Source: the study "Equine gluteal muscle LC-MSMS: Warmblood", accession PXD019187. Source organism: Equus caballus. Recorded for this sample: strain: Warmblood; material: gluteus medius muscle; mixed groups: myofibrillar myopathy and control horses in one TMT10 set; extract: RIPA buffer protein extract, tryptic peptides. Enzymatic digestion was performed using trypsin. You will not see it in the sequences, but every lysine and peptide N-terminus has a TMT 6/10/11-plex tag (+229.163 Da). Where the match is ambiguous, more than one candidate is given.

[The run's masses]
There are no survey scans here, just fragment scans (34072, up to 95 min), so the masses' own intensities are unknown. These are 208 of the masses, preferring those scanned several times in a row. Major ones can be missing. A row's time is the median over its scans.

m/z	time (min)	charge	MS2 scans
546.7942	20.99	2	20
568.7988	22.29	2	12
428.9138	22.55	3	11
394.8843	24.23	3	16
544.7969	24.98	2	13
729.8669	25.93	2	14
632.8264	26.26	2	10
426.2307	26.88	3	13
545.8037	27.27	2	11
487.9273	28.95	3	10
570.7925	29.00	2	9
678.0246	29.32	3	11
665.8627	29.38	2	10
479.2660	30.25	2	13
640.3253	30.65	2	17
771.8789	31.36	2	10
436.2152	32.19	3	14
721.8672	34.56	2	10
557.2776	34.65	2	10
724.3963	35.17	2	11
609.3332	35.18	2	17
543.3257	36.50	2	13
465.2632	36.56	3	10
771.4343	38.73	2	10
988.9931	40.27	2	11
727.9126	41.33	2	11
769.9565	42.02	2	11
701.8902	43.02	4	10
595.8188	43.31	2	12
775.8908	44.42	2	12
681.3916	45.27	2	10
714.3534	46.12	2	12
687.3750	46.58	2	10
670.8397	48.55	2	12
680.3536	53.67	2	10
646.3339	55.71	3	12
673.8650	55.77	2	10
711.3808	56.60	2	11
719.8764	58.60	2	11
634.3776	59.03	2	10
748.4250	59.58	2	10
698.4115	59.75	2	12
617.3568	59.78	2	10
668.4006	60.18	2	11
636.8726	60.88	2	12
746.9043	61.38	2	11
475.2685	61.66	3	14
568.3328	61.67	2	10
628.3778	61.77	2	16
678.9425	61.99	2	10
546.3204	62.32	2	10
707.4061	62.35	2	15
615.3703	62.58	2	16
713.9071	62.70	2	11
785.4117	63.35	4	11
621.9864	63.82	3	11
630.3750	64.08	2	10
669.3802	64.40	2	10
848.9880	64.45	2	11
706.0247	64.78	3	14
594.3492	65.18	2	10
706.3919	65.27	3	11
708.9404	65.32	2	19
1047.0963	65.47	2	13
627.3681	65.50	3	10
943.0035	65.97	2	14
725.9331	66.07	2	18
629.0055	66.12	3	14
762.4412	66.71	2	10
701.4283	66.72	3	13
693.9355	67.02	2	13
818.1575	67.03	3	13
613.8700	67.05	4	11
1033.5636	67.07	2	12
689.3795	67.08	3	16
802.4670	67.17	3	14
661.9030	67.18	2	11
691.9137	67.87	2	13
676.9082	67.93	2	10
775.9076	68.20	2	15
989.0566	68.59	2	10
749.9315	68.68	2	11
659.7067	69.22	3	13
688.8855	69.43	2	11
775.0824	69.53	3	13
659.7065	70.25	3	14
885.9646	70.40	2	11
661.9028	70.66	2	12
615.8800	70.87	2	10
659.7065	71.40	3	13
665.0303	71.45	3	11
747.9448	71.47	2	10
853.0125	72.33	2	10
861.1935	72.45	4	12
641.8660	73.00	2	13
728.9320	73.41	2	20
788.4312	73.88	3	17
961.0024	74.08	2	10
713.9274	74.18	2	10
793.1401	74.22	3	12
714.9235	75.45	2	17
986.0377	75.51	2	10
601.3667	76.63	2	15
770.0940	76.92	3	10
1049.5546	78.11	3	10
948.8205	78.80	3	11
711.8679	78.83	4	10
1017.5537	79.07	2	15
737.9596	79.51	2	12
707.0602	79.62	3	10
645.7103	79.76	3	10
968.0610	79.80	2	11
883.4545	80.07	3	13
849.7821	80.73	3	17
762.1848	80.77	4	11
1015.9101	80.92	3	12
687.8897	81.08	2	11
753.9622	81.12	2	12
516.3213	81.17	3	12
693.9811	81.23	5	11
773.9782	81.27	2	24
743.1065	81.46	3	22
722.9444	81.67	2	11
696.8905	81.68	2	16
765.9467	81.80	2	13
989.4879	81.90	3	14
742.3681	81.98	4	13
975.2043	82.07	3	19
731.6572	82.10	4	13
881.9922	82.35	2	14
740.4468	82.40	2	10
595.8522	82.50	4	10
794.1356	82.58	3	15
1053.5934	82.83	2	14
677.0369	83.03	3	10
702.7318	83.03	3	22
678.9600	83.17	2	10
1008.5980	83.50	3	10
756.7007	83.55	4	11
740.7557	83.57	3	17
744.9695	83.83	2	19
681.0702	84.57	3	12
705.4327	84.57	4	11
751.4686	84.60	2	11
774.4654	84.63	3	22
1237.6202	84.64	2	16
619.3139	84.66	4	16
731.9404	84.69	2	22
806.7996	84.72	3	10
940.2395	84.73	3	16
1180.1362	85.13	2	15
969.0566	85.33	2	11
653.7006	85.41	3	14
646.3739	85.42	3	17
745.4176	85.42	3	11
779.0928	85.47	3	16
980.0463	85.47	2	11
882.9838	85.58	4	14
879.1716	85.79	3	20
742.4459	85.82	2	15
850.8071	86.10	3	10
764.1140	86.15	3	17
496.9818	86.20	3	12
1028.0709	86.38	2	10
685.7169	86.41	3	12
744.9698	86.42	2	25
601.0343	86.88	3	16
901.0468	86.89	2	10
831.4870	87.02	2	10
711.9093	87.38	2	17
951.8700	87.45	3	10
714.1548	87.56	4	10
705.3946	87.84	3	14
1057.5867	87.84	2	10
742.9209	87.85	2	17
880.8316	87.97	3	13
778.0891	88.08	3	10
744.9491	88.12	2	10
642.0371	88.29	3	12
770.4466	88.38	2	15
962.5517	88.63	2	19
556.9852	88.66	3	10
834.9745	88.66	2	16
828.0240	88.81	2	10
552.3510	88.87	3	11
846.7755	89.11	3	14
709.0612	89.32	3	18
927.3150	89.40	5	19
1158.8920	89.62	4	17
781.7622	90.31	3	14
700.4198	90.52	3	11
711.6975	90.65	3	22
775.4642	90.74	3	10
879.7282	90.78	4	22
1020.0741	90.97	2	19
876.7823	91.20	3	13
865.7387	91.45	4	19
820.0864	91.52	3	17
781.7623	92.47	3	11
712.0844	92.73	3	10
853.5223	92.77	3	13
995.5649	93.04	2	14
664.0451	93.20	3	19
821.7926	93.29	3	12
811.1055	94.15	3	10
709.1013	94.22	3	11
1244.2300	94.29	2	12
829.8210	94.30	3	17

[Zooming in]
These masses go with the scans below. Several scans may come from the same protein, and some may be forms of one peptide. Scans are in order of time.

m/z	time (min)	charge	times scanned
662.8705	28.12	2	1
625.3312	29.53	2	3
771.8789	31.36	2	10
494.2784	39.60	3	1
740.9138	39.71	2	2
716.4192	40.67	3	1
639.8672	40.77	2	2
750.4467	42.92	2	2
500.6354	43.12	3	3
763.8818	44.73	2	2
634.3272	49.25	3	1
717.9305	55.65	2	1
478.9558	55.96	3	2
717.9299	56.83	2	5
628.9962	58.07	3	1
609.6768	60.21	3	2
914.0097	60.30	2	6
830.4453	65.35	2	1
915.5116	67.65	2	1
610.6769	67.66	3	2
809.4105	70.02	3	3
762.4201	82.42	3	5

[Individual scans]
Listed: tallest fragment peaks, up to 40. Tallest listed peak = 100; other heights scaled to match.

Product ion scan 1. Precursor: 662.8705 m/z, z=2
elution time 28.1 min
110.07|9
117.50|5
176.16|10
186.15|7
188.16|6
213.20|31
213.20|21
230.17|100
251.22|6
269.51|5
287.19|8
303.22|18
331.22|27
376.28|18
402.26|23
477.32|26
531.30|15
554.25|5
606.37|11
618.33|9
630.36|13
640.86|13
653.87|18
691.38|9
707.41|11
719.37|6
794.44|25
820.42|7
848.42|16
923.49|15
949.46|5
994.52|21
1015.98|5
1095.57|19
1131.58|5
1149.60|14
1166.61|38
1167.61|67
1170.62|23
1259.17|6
Peak annotations: whole tag = 230.17 | a1 = 303.22 | b1 = 331.22 | y1 = 376.28 | b2 = 402.26 | y2 = 477.32 | b3 = 531.30 | y3 = 606.37 | b4 = 618.33 | parent-H2O++ = 653.87 | a5 = 691.38 | y4 = 707.41 | b5 = 719.37 | y5 = 794.44 | a6 = 820.42 | b6 = 848.42 | y6 = 923.49 | b7 = 949.46 | y7 = 994.52
Best candidate: TAESTETK (secure, 99%)
From: Titin (TTN, A0A9L0SSX3)

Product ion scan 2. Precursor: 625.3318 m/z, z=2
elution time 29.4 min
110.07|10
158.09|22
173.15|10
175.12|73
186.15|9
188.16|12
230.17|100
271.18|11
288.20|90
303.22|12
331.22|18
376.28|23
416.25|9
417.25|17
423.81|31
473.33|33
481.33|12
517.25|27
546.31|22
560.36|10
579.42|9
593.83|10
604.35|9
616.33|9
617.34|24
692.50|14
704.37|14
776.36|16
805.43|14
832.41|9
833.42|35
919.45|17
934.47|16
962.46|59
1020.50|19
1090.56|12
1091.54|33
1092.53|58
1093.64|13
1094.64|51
Peak annotations: y1-NH3 = 158.09 | y1 = 175.12 | whole tag = 230.17 | y2-NH3 = 271.18 | y2 = 288.20 | a1 = 303.22 | b1 = 331.22 | y3 = 417.25 | b3 = 546.31 | parent-H2O++ = 616.33 | b4 = 617.34 | b5 = 704.37 | a6 = 805.43 | y7 = 832.41 | b6 = 833.42 | y8 = 919.45 | a7 = 934.47 | b7 = 962.46
Best candidate: TSQASEEIR (secure, 99%)
From: Titin (TTN, A0A9L0SSX3)

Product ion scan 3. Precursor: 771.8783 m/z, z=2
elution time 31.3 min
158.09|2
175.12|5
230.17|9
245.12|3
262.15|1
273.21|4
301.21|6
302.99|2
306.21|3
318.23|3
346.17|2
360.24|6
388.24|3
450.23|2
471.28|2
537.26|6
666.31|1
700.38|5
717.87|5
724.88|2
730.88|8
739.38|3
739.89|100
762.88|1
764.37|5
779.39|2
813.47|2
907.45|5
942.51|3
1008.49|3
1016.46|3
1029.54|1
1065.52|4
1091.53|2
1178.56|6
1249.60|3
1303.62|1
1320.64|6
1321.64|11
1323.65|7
Peak annotations: y1-NH3 = 158.09 | y1 = 175.12 | whole tag = 230.17 | y2-NH3 = 245.12 | y2 = 262.15 | a1 = 273.21 | b1 = 301.21 | y3-NH3 = 346.17 | a2 = 360.24 | b2 = 388.24 | y4 = 450.23 | b3-CH4SO = 471.28 | y5 = 537.26 | y6 = 666.31 | b5-CH4SO = 700.38 | parent-CH4SO++ = 739.89 | parent-H2O++ = 762.88 | b5 = 764.37 | y7 = 779.39 | b6-CH4SO = 813.47 | y8 = 907.45 | b7-CH4SO = 942.51 | y9 = 1008.49 | b8-CH4SO = 1029.54 | y10-CH4SO = 1091.53 | y11-CH4SO = 1178.56
Best candidate: ASM[Oxidation]TQLESSTSR (secure, 99%)
From: Titin (TTN, A0A9L0SSX3)

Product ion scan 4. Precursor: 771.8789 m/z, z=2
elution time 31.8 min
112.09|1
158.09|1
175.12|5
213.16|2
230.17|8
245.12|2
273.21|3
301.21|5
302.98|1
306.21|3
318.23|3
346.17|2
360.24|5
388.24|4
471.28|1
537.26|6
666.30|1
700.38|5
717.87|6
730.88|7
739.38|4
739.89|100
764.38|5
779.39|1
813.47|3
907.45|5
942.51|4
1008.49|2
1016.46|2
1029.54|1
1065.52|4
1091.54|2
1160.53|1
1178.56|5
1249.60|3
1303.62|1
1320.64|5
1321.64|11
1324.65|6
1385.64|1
The same precursor as scan 3 and at about the same time. Recurring here: scan 3's b2, b5, y1, y5, y6, y7, y8 and y9.
Peak annotations: imm(R-NH3) = 112.09 | y1-NH3 = 158.09 | y1 = 175.12 | whole tag = 230.17 | y2-NH3 = 245.12 | a1 = 273.21 | b1 = 301.21 | y3-NH3 = 346.17 | a2 = 360.24 | b2 = 388.24 | b3-CH4SO = 471.28 | y5 = 537.26 | y6 = 666.30 | b5-CH4SO = 700.38 | parent-CH4SO++ = 739.89 | b5 = 764.38 | y7 = 779.39 | b6-CH4SO = 813.47 | y8 = 907.45 | b7-CH4SO = 942.51 | y9 = 1008.49 | b8-CH4SO = 1029.54 | y10-CH4SO = 1091.54 | y11-CH4SO = 1178.56
Best candidate: ASM[Oxidation]TQLESSTSR (secure, 99%)
From: Titin (TTN, A0A9L0SSX3)

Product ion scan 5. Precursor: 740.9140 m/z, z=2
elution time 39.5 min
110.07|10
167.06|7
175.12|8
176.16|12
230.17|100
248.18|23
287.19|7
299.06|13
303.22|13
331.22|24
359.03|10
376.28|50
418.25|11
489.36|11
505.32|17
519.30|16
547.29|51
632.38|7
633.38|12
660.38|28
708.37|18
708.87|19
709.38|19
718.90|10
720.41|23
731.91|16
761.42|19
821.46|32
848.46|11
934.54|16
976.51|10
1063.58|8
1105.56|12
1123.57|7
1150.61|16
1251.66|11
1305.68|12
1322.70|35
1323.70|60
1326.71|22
Peak annotations: whole tag = 230.17 | a1 = 303.22 | b1 = 331.22 | y1 = 376.28 | b2 = 418.25 | y2 = 505.32 | a3 = 519.30 | b3 = 547.29 | a4 = 632.38 | y3 = 633.38 | b4 = 660.38 | y4 = 720.41 | parent-H2O++ = 731.91 | b5 = 761.42 | y5 = 821.46 | b6 = 848.46 | y6 = 934.54 | b7 = 976.51 | y7 = 1063.58 | b8 = 1105.56 | y8 = 1150.61
Best candidate: TSEITSQEK (secure, 99%)
From: Titin (TTN, A0A9L0SSX3)

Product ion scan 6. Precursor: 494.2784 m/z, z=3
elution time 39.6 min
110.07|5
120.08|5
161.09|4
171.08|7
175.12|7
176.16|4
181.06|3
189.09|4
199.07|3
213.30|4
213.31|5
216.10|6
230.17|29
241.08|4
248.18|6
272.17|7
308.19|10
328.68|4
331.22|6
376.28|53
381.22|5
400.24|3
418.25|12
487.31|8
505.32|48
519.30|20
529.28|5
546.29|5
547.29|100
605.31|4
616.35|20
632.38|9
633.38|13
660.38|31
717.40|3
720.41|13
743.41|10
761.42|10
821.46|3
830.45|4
The same neutral mass as scan 5, in a different charge state and at about the same time. Shared peaks include scan 5's b3, b4, b5, y1, y2, y3, y4 and y5.
Peak annotations: TS-CO internal = 161.09 | TS-H2O internal = 171.08 | TS internal = 189.09 | SQ internal = 216.10 | whole tag = 230.17 | y3-H2O++ = 308.19 | b1 = 331.22 | y1 = 376.28 | b2-H2O = 400.24 | b2 = 418.25 | y2-H2O = 487.31 | y2 = 505.32 | a3 = 519.30 | b3-H2O = 529.28 | b3 = 547.29 | y3-NH3 = 616.35 | a4 = 632.38 | y3 = 633.38 | b4 = 660.38 | y4 = 720.41 | b5-H2O = 743.41 | b5 = 761.42 | y5 = 821.46 | b6-H2O = 830.45
Best candidate: TSEITSQEK (secure, 99%)
From: Titin (TTN, A0A9L0SSX3)

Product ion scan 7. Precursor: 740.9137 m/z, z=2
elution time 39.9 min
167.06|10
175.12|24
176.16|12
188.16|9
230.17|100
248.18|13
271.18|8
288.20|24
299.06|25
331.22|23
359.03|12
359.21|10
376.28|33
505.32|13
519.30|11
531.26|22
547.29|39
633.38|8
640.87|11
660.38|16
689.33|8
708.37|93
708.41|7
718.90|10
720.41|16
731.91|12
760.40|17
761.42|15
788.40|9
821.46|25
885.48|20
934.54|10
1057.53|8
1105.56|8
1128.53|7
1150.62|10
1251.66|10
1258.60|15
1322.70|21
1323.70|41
The same neutral mass as scan 6, at another charge and at about the same time. Shared peaks include that scan's b3, b4, b5, y1, y2, y3, y4 and y5.
Peak annotations: whole tag = 230.17 | b1 = 331.22 | y1 = 376.28 | y2 = 505.32 | a3 = 519.30 | b3 = 547.29 | y3 = 633.38 | b4 = 660.38 | y4 = 720.41 | parent-H2O++ = 731.91 | b5 = 761.42 | y5 = 821.46 | y6 = 934.54 | b8 = 1105.56 | y8 = 1150.62
Best candidate: TSEITSQEK (secure, 99%)
From: Titin (TTN, A0A9L0SSX3)

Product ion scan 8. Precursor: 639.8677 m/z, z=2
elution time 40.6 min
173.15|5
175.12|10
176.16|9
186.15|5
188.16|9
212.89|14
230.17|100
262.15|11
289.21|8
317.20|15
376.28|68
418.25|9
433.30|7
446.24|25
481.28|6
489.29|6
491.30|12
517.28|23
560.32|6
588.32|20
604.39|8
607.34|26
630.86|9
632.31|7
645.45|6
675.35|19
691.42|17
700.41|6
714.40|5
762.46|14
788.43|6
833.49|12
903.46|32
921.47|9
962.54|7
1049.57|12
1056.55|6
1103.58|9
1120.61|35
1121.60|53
Peak annotations: whole tag = 230.17 | a1 = 289.21 | b1 = 317.20 | y1 = 376.28 | a2 = 418.25 | b2 = 446.24 | a3 = 489.29 | y2 = 491.30 | b3 = 517.28 | a4 = 560.32 | b4 = 588.32 | y3 = 604.39 | parent-H2O++ = 630.86 | b5 = 675.35 | y4 = 691.42 | y5 = 762.46 | b6 = 788.43 | y6 = 833.49 | b7 = 903.46 | y7 = 962.54
Best candidate: SEAASLDK (secure, 99%)
From: Titin (TTN, A0A9L0SSX3)

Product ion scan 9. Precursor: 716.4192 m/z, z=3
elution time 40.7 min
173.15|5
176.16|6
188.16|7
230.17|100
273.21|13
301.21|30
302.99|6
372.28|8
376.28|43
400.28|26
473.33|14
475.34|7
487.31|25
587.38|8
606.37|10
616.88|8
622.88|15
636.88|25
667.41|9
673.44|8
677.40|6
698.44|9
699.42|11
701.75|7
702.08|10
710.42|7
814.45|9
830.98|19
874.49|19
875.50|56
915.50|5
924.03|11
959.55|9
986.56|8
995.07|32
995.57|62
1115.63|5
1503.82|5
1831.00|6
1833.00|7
Peak annotations: whole tag = 230.17 | a1 = 273.21 | b1 = 301.21 | a2 = 372.28 | y1 = 376.28 | b2 = 400.28 | b3 = 487.31 | y3 = 606.37 | y7++ = 616.88 | b8++ = 636.88 | y8++ = 667.41 | y4 = 677.40 | parent-H2O+++ = 710.42 | b6 = 814.45 | y11++ = 830.98 | y12++ = 874.49 | y6 = 875.50 | b7 = 915.50 | y13++ = 924.03
Best candidate: AVSPTETKPTATEK (secure, 99%)
From: Titin (TTN, A0A9L0SSX3)

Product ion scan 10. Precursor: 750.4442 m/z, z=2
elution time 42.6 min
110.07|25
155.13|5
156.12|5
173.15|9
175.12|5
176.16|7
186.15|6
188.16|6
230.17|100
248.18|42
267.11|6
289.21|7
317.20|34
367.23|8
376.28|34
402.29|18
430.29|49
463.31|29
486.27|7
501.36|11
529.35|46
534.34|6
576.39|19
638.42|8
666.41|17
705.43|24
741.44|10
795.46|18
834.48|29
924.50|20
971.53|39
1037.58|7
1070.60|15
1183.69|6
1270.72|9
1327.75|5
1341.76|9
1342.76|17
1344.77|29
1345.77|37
Peak annotations: imm(H) = 110.07 | whole tag = 230.17 | HE internal = 267.11 | a1 = 289.21 | b1 = 317.20 | y1 = 376.28 | a2 = 402.29 | b2 = 430.29 | y2 = 463.31 | y6++ = 486.27 | a3 = 501.36 | b3 = 529.35 | y3 = 576.39 | a4 = 638.42 | b4 = 666.41 | y4 = 705.43 | parent-H2O++ = 741.44 | b5 = 795.46 | y5 = 834.48 | b6 = 924.50 | y6 = 971.53 | b7 = 1037.58 | y7 = 1070.60 | y8 = 1183.69
Best candidate: SIVHEEISK (secure, 99%)
From: Titin (TTN, A0A9L0SSX3)

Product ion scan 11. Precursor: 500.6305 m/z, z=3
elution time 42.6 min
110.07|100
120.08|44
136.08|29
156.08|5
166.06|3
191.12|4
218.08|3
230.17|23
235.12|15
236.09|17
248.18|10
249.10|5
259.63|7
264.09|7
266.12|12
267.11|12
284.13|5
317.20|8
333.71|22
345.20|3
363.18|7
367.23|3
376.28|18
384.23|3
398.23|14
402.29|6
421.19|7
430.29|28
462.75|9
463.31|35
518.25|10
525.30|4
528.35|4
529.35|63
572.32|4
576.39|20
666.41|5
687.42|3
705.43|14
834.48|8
Same neutral mass as scan 10, in a different charge state and at about the same time. Shared peaks include that scan's b2, b3, b4, y1, y2, y3, y4 and y5.
Peak annotations: imm(H) = 110.07 | whole tag = 230.17 | HE-H2O internal = 249.10 | HE internal = 267.11 | b1 = 317.20 | b4++ = 333.71 | y1 = 376.28 | b5++ = 398.23 | a2 = 402.29 | b2 = 430.29 | b6++ = 462.75 | y2 = 463.31 | b3 = 529.35 | y3 = 576.39 | b4 = 666.41 | y4-H2O = 687.42 | y4 = 705.43 | y5 = 834.48
Best candidate: SIVHEEISK (secure, 99%)
From: Titin (TTN, A0A9L0SSX3)

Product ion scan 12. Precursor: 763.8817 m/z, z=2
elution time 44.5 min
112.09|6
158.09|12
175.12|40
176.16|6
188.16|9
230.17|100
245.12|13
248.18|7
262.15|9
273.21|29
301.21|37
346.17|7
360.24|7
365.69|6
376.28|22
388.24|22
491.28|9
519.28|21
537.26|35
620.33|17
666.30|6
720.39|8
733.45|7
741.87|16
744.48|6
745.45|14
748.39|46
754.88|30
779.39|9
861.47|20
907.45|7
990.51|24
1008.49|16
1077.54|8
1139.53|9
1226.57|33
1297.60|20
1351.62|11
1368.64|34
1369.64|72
Relative to scan 3, the neutral mass is about 15.99 Da lighter. Recurring here: that scan's b2, y1, y2, y5, y6, y7, y8 and y9. Moved by the same mass: scan 3's b5 to 748.39.
Peak annotations: imm(R-NH3) = 112.09 | y1-NH3 = 158.09 | y1 = 175.12 | whole tag = 230.17 | y2-NH3 = 245.12 | y2 = 262.15 | a1 = 273.21 | b1 = 301.21 | y3-NH3 = 346.17 | a2 = 360.24 | b2 = 388.24 | a3 = 491.28 | b3 = 519.28 | y5 = 537.26 | b4 = 620.33 | y6 = 666.30 | a5 = 720.39 | b5 = 748.39 | parent-H2O++ = 754.88 | y7 = 779.39 | b6 = 861.47 | y8 = 907.45 | b7 = 990.51 | y9 = 1008.49 | b8 = 1077.54 | y10 = 1139.53 | y11 = 1226.57
Best candidate: ASMTQLESSTSR (secure, 99%)
From: Titin (TTN, A0A9L0SSX3)

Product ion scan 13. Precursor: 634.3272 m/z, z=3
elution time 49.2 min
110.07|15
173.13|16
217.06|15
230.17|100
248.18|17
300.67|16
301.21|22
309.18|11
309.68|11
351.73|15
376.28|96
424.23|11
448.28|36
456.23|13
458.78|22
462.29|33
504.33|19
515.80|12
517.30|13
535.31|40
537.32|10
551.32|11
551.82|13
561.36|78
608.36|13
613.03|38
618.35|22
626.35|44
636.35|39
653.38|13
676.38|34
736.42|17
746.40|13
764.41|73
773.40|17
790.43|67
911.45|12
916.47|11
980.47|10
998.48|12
Peak annotations: whole tag = 230.17 | b1 = 301.21 | y1 = 376.28 | b2 = 448.28 | y2 = 504.33 | b3-H2O = 517.30 | b3 = 535.31 | y3 = 561.36 | a4 = 608.36 | b4-H2O = 618.35 | b4 = 636.35 | y4 = 676.38 | a5 = 736.42 | b5-H2O = 746.40 | b5 = 764.41 | y5-NH3 = 773.40 | y5 = 790.43 | b6 = 911.45 | b7-H2O = 980.47 | b7 = 998.48
Best candidate: AFSTQM[Oxidation]SINDGQK (secure, 99%)
From: Titin (TTN, A0A9L0SSX3)

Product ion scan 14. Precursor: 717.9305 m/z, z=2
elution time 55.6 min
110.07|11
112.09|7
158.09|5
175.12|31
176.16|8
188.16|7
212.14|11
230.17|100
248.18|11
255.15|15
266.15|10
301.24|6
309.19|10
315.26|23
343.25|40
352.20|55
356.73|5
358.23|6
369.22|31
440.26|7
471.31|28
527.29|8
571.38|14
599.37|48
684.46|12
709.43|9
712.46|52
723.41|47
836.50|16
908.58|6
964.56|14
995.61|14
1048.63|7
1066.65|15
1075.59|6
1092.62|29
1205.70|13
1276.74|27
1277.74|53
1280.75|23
Peak annotations: imm(R-NH3) = 112.09 | y1-NH3 = 158.09 | y1 = 175.12 | whole tag = 230.17 | y2-NH3 = 255.15 | APP internal = 266.15 | a1 = 315.26 | b1 = 343.25 | y3-NH3 = 352.20 | y3 = 369.22 | y4 = 440.26 | b2 = 471.31 | y5 = 527.29 | a3 = 571.38 | b3 = 599.37 | a4 = 684.46 | parent-NH3++ = 709.43 | b4 = 712.46 | y7 = 723.41 | y8 = 836.50 | b6 = 908.58 | y9 = 964.56 | b7 = 995.61 | b8-H2O = 1048.63 | b8 = 1066.65 | y10-NH3 = 1075.59 | y10 = 1092.62
Best candidate: LQQLPVSAPPR (secure, 99%)
From: Titin (TTN, A0A9L0SSX3)

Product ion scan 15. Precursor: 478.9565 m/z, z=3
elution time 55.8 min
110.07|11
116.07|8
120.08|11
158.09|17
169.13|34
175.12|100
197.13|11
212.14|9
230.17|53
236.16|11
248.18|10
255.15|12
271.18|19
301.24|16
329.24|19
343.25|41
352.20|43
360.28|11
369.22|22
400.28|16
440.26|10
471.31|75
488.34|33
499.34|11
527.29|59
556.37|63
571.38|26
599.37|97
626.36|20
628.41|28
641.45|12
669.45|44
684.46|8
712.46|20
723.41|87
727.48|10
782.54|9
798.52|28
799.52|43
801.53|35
Same neutral mass as scan 14, in a different charge state and at about the same time. The peaks in common include that scan's b2, b3, b4, y1, y3, y4, y5 and y7.
Peak annotations: y1-NH3 = 158.09 | PV-CO internal = 169.13 | y1 = 175.12 | PV internal = 197.13 | whole tag = 230.17 | y2-NH3 = 255.15 | b1 = 343.25 | y3-NH3 = 352.20 | y3 = 369.22 | y4 = 440.26 | b2 = 471.31 | y5 = 527.29 | a3 = 571.38 | b3 = 599.37 | y6 = 626.36 | a4 = 684.46 | b4 = 712.46 | y7 = 723.41
Best candidate: LQQLPVSAPPR (secure, 99%)
From: Titin (TTN, A0A9L0SSX3)

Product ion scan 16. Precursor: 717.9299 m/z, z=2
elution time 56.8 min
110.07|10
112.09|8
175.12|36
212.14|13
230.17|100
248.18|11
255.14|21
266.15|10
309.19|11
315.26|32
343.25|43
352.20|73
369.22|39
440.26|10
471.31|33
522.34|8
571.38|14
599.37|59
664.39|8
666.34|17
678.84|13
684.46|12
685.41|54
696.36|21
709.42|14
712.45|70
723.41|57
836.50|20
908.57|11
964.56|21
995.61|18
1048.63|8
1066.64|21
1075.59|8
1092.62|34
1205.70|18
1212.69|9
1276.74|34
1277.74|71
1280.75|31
The same precursor as scan 14. The peaks in common include scan 14's b8, y1, y3, y4, y7, y8, y9 and y10.
Peak annotations: imm(R-NH3) = 112.09 | y1 = 175.12 | whole tag = 230.17 | y2-NH3 = 255.14 | APP internal = 266.15 | a1 = 315.26 | b1 = 343.25 | y3-NH3 = 352.20 | y3 = 369.22 | y4 = 440.26 | b2 = 471.31 | a3 = 571.38 | b3 = 599.37 | a4 = 684.46 | parent-NH3++ = 709.42 | b4 = 712.45 | y7 = 723.41 | y8 = 836.50 | b6 = 908.57 | y9 = 964.56 | b7 = 995.61 | b8-H2O = 1048.63 | b8 = 1066.64 | y10-NH3 = 1075.59 | y10 = 1092.62
Best candidate: LQQLPVSAPPR (secure, 99%)
From: Titin (TTN, A0A9L0SSX3)

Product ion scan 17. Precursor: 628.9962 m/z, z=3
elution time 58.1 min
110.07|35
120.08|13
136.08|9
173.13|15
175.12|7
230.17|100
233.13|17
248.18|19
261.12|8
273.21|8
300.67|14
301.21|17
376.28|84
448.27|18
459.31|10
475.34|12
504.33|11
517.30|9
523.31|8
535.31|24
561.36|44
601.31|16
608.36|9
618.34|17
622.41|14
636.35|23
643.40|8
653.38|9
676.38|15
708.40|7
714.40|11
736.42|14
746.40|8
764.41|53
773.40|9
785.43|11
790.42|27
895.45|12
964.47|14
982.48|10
Against scan 13, the neutral mass is about 15.99 Da lighter. Recurring here: that scan's b3, b4, b5, y1, y2, y3, y4 and y5. Moved by the same mass: scan 13's b6 to 895.45, b7 to 982.48.
Peak annotations: imm(F) = 120.08 | whole tag = 230.17 | a1 = 273.21 | b1 = 301.21 | y1 = 376.28 | b2 = 448.27 | y2 = 504.33 | b3-H2O = 517.30 | b3 = 535.31 | y3 = 561.36 | a4 = 608.36 | b4-H2O = 618.34 | b4 = 636.35 | y4 = 676.38 | a5 = 736.42 | b5-H2O = 746.40 | b5 = 764.41 | y5-NH3 = 773.40 | y5 = 790.42 | b6 = 895.45 | b7-H2O = 964.47 | b7 = 982.48
Best candidate: AFSTQMSINDGQK (secure, 99%)
From: Titin (TTN, A0A9L0SSX3)

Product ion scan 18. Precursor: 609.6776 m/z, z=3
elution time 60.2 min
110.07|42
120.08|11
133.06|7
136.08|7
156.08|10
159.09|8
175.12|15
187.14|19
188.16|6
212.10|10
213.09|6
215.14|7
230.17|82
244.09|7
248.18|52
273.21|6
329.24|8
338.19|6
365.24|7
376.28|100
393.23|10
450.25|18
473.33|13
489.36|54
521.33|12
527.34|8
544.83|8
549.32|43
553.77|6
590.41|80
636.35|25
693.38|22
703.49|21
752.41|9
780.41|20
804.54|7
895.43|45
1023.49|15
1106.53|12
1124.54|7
Peak annotations: imm(Y) = 136.08 | TL-CO internal = 187.14 | TL internal = 215.14 | whole tag = 230.17 | DQ internal = 244.09 | a1 = 365.24 | y1 = 376.28 | b1 = 393.23 | b2 = 450.25 | y2 = 489.36 | a3 = 521.33 | b3 = 549.32 | y3 = 590.41 | b4 = 636.35 | b5 = 693.38 | y4 = 703.49 | a6 = 752.41 | b6 = 780.41 | y5 = 804.54 | b7 = 895.43 | b8 = 1023.49 | b9-H2O = 1106.53 | b9 = 1124.54
Best candidate: YGVSGSDQTLTIK (secure, 99%)
From: Titin (TTN, A0A9L0SSX3)

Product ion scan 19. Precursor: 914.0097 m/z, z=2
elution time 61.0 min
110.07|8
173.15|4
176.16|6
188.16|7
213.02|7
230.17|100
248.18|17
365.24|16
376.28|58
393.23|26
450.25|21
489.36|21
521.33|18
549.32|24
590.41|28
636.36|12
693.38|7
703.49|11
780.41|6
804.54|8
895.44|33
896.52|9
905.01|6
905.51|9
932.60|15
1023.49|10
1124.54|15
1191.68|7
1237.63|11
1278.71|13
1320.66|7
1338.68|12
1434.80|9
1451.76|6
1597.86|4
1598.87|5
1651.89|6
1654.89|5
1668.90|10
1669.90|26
The same neutral mass as scan 18, in a different charge state. Shared peaks include scan 18's b7, b8, b9, y1, y2, y3, y4 and y5.
Peak annotations: whole tag = 230.17 | a1 = 365.24 | y1 = 376.28 | b1 = 393.23 | b2 = 450.25 | y2 = 489.36 | a3 = 521.33 | b3 = 549.32 | y3 = 590.41 | b4 = 636.36 | b5 = 693.38 | y4 = 703.49 | b6 = 780.41 | y5 = 804.54 | b7 = 895.44 | parent-H2O++ = 905.01 | parent-NH3++ = 905.51 | y6 = 932.60 | b8 = 1023.49 | b9 = 1124.54 | y9 = 1191.68 | b10 = 1237.63 | y10 = 1278.71 | b11-H2O = 1320.66 | b11 = 1338.68 | y12 = 1434.80 | b12 = 1451.76
Best candidate: YGVSGSDQTLTIK (secure, 99%)
From: Titin (TTN, A0A9L0SSX3)

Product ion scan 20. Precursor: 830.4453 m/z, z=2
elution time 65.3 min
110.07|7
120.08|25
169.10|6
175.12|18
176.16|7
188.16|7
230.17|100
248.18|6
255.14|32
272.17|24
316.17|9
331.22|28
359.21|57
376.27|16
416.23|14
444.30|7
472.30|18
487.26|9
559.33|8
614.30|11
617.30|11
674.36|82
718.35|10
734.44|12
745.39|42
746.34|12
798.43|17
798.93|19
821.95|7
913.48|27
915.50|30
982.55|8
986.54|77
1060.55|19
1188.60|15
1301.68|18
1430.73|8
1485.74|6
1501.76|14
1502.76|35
Peak annotations: imm(F) = 120.08 | AP internal = 169.10 | y1 = 175.12 | whole tag = 230.17 | y2-NH3 = 255.14 | y2 = 272.17 | PAF internal = 316.17 | a1 = 331.22 | b1 = 359.21 | a2 = 444.30 | b2 = 472.30 | y4 = 487.26 | b3 = 559.33 | b4 = 674.36 | b5 = 745.39 | b7 = 913.48 | y8 = 915.50 | y9 = 986.54 | b8 = 1060.55 | y11 = 1188.60 | y12 = 1301.68
Best candidate: ELSDAPAFISQPR (secure, 99%)
From: Titin (TTN, A0A9L0SSX3)

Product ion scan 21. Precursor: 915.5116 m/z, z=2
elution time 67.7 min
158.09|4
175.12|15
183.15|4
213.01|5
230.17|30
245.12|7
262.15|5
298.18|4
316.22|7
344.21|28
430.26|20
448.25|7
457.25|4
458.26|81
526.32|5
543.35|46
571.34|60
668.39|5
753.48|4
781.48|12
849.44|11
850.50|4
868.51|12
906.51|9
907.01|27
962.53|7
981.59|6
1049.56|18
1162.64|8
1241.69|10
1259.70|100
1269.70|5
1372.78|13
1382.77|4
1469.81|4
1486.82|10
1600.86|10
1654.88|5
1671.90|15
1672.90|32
Peak annotations: y1-NH3 = 158.09 | y1 = 175.12 | whole tag = 230.17 | y2-NH3 = 245.12 | y2 = 262.15 | PIS internal = 298.18 | a1 = 316.22 | b1 = 344.21 | a2 = 430.26 | y4 = 448.25 | b2 = 458.26 | a3 = 543.35 | b3 = 571.34 | b4 = 668.39 | a5 = 753.48 | b5 = 781.48 | y8 = 849.44 | b6-H2O = 850.50 | b6 = 868.51 | parent-H2O++ = 906.51 | parent-NH3++ = 907.01 | y9 = 962.53 | b7 = 981.59 | y10 = 1049.56 | y11 = 1162.64 | y12-H2O = 1241.69 | y12 = 1259.70 | b10 = 1269.70 | y13 = 1372.78 | b11 = 1382.77 | b12 = 1469.81 | y14 = 1486.82
Best candidate: NNLPISISSNISVSR (secure, 99%)
From: Titin (TTN, A0A9L0SSX3)

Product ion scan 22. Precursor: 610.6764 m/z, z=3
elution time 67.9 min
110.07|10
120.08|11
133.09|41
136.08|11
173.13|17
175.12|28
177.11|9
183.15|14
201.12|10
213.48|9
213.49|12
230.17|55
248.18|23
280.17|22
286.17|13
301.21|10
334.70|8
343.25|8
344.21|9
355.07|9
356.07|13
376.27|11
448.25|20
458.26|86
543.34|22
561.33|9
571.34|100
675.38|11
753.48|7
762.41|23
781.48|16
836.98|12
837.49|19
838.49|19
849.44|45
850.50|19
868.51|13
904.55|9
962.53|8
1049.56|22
The same neutral mass as scan 21, in a different charge state and at about the same time. Recurring here: that scan's b3, b5, b6, y1, y4, y8, y9 and y10.
Peak annotations: IS-CO internal = 173.13 | y1 = 175.12 | IS internal = 201.12 | whole tag = 230.17 | b1 = 344.21 | y4 = 448.25 | b2 = 458.26 | a3 = 543.34 | y5 = 561.33 | b3 = 571.34 | y6 = 675.38 | a5 = 753.48 | y7 = 762.41 | b5 = 781.48 | y8 = 849.44 | b6-H2O = 850.50 | b6 = 868.51 | y9 = 962.53 | y10 = 1049.56
Best candidate: NNLPISISSNISVSR (secure, 99%)
From: Titin (TTN, A0A9L0SSX3)

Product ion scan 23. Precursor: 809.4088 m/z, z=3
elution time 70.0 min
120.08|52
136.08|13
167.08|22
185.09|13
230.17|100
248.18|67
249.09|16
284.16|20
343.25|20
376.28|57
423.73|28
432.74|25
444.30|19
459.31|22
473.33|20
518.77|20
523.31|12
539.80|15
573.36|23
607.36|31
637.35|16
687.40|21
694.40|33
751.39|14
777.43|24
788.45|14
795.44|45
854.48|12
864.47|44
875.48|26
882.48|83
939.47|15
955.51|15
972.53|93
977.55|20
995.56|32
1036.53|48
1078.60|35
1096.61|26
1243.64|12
Peak annotations: imm(F) = 120.08 | imm(Y) = 136.08 | PS-H2O internal = 167.08 | PS internal = 185.09 | whole tag = 230.17 | TM[Oxidation] internal = 249.09 | b1 = 343.25 | y1 = 376.28 | b2 = 444.30 | y2-CH4SO = 459.31 | y7++ = 518.77 | y2 = 523.31 | y3-CH4SO = 573.36 | b3 = 607.36 | y3 = 637.35 | y4-CH4SO = 687.40 | b4 = 694.40 | y4 = 751.39 | b5-H2O = 777.43 | y5-CH4SO = 788.45 | b5 = 795.44 | a6 = 854.48 | b6-H2O = 864.47 | y6-CH4SO = 875.48 | b6 = 882.48 | y6 = 939.47 | y7-CH4SO = 972.53 | b7-H2O = 977.55 | b7 = 995.56 | y7 = 1036.53 | b8-H2O = 1078.60 | b8 = 1096.61 | b9 = 1243.64
Best candidate: LTYSTSLTM[Oxidation]FPSTNNM[Oxidation]K (secure, 99%)
From: NADH-ubiquinone oxidoreductase chain 2 (MT-ND2, P48653)

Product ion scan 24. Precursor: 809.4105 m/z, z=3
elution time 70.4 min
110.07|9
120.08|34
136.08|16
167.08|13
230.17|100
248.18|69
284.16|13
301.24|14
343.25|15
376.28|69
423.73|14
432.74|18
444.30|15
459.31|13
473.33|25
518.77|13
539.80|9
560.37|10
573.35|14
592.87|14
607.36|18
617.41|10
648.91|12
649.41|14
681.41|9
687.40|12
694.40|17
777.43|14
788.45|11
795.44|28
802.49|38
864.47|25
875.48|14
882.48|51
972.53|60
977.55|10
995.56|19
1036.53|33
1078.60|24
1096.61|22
The same precursor as scan 23 and at about the same time. Recurring here: that scan's b4, b5, b6, b7, b8, y1, y7 and y7++.
Peak annotations: imm(F) = 120.08 | imm(Y) = 136.08 | whole tag = 230.17 | b1 = 343.25 | y1 = 376.28 | b2 = 444.30 | y2-CH4SO = 459.31 | y7++ = 518.77 | y3-CH4SO = 573.35 | b3 = 607.36 | y4-CH4SO = 687.40 | b4 = 694.40 | b5-H2O = 777.43 | y5-CH4SO = 788.45 | b5 = 795.44 | b6-H2O = 864.47 | y6-CH4SO = 875.48 | b6 = 882.48 | y7-CH4SO = 972.53 | b7-H2O = 977.55 | b7 = 995.56 | y7 = 1036.53 | b8-H2O = 1078.60 | b8 = 1096.61
Best candidate: LTYSTSLTM[Oxidation]FPSTNNM[Oxidation]K (secure, 99%)
From: NADH-ubiquinone oxidoreductase chain 2 (MT-ND2, P48653)

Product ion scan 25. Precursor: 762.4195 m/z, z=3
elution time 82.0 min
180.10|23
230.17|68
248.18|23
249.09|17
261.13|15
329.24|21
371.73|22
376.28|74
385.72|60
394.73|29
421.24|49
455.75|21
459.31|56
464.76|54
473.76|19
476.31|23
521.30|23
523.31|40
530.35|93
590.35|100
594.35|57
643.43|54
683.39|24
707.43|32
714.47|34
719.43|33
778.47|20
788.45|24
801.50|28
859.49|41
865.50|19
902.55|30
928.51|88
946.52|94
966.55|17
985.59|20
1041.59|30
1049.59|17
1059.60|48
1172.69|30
Peak annotations: whole tag = 230.17 | M[Oxidation]T internal = 249.09 | IM[Oxidation] internal = 261.13 | b1 = 329.24 | y1 = 376.28 | y2-CH4SO = 459.31 | b2 = 476.31 | y2 = 523.31 | y3-CH4SO = 530.35 | b3 = 590.35 | y3 = 594.35 | y4-CH4SO = 643.43 | y4 = 707.43 | y5-CH4SO = 714.47 | y5 = 778.47 | b5 = 788.45 | y6-CH4SO = 801.50 | b6 = 859.49 | y6 = 865.50 | y7-CH4SO = 902.55 | b7-H2O = 928.51 | b7 = 946.52 | y7 = 966.55 | b8-H2O = 1041.59 | y8-CH4SO = 1049.59 | b8 = 1059.60 | b9 = 1172.69
Best candidate: VFNPTASIIM[Oxidation]TSALAM[Oxidation]K (secure, 99%)
From: NADH-ubiquinone oxidoreductase chain 2 (MT-ND2, P48653)

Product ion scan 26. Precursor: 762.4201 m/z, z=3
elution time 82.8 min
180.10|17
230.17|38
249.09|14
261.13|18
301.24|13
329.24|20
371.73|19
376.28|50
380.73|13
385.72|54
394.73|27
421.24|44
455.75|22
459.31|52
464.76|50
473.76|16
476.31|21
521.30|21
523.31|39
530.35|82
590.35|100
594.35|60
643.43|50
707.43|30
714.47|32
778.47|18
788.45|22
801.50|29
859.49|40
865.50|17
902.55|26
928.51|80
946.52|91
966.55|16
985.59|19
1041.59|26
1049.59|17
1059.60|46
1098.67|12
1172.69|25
Same precursor as scan 25. Recurring here: scan 25's b9, y1, y2, y3, y4, y5, y6 and y7.
Peak annotations: whole tag = 230.17 | M[Oxidation]T internal = 249.09 | IM[Oxidation] internal = 261.13 | a1 = 301.24 | b1 = 329.24 | y1 = 376.28 | y2-CH4SO = 459.31 | b2 = 476.31 | y2 = 523.31 | y3-CH4SO = 530.35 | b3 = 590.35 | y3 = 594.35 | y4-CH4SO = 643.43 | y4 = 707.43 | y5-CH4SO = 714.47 | y5 = 778.47 | b5 = 788.45 | y6-CH4SO = 801.50 | b6 = 859.49 | y6 = 865.50 | y7-CH4SO = 902.55 | b7-H2O = 928.51 | b7 = 946.52 | y7 = 966.55 | b8-H2O = 1041.59 | y8-CH4SO = 1049.59 | b8 = 1059.60 | b9 = 1172.69
Best candidate: VFNPTASIIM[Oxidation]TSALAM[Oxidation]K (secure, 99%)
From: NADH-ubiquinone oxidoreductase chain 2 (MT-ND2, P48653)

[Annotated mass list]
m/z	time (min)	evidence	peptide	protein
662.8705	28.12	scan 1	TAESTETK	TTN
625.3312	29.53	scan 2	TSQASEEIR	TTN
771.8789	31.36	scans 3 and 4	ASM[Oxidation]TQLESSTSR	TTN
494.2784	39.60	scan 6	TSEITSQEK	TTN
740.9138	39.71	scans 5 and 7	TSEITSQEK	TTN
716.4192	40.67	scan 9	AVSPTETKPTATEK	TTN
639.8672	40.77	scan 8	SEAASLDK	TTN
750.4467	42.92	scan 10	SIVHEEISK	TTN
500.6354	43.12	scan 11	SIVHEEISK	TTN
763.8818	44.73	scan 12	ASMTQLESSTSR	TTN
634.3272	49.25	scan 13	AFSTQM[Oxidation]SINDGQK	TTN
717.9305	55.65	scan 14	LQQLPVSAPPR	TTN
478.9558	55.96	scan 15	LQQLPVSAPPR	TTN
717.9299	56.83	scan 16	LQQLPVSAPPR	TTN
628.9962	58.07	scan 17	AFSTQMSINDGQK	TTN
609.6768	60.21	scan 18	YGVSGSDQTLTIK	TTN
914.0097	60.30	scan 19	YGVSGSDQTLTIK	TTN
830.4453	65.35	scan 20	ELSDAPAFISQPR	TTN
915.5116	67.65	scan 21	NNLPISISSNISVSR	TTN
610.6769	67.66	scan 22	NNLPISISSNISVSR	TTN
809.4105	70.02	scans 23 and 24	LTYSTSLTM[Oxidation]FPSTNNM[Oxidation]K	MT-ND2
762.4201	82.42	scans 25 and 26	VFNPTASIIM[Oxidation]TSALAM[Oxidation]K	MT-ND2

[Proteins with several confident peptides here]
- Scans 1, 2, 3, 4, 5, 6, 7, 8, 9, 10, 11, 12, 13, 14, 15, 16, 17, 18, 19, 20, 21 and 22: 12 peptides of Titin (TTN, A0A9L0SSX3). These scans cover residues 32633-32657, 32769-32776, 32934-32942, 32988-33013, 33020-33032, 33062-33074, 33106-33118, 33147-33161 and 33284-33295 of its 33401 residues.
- Scans 23, 24, 25 and 26: 2 peptides of NADH-ubiquinone oxidoreductase chain 2 (MT-ND2, P48653). These scans cover residues 89-105 and 296-312 of its 346 residues.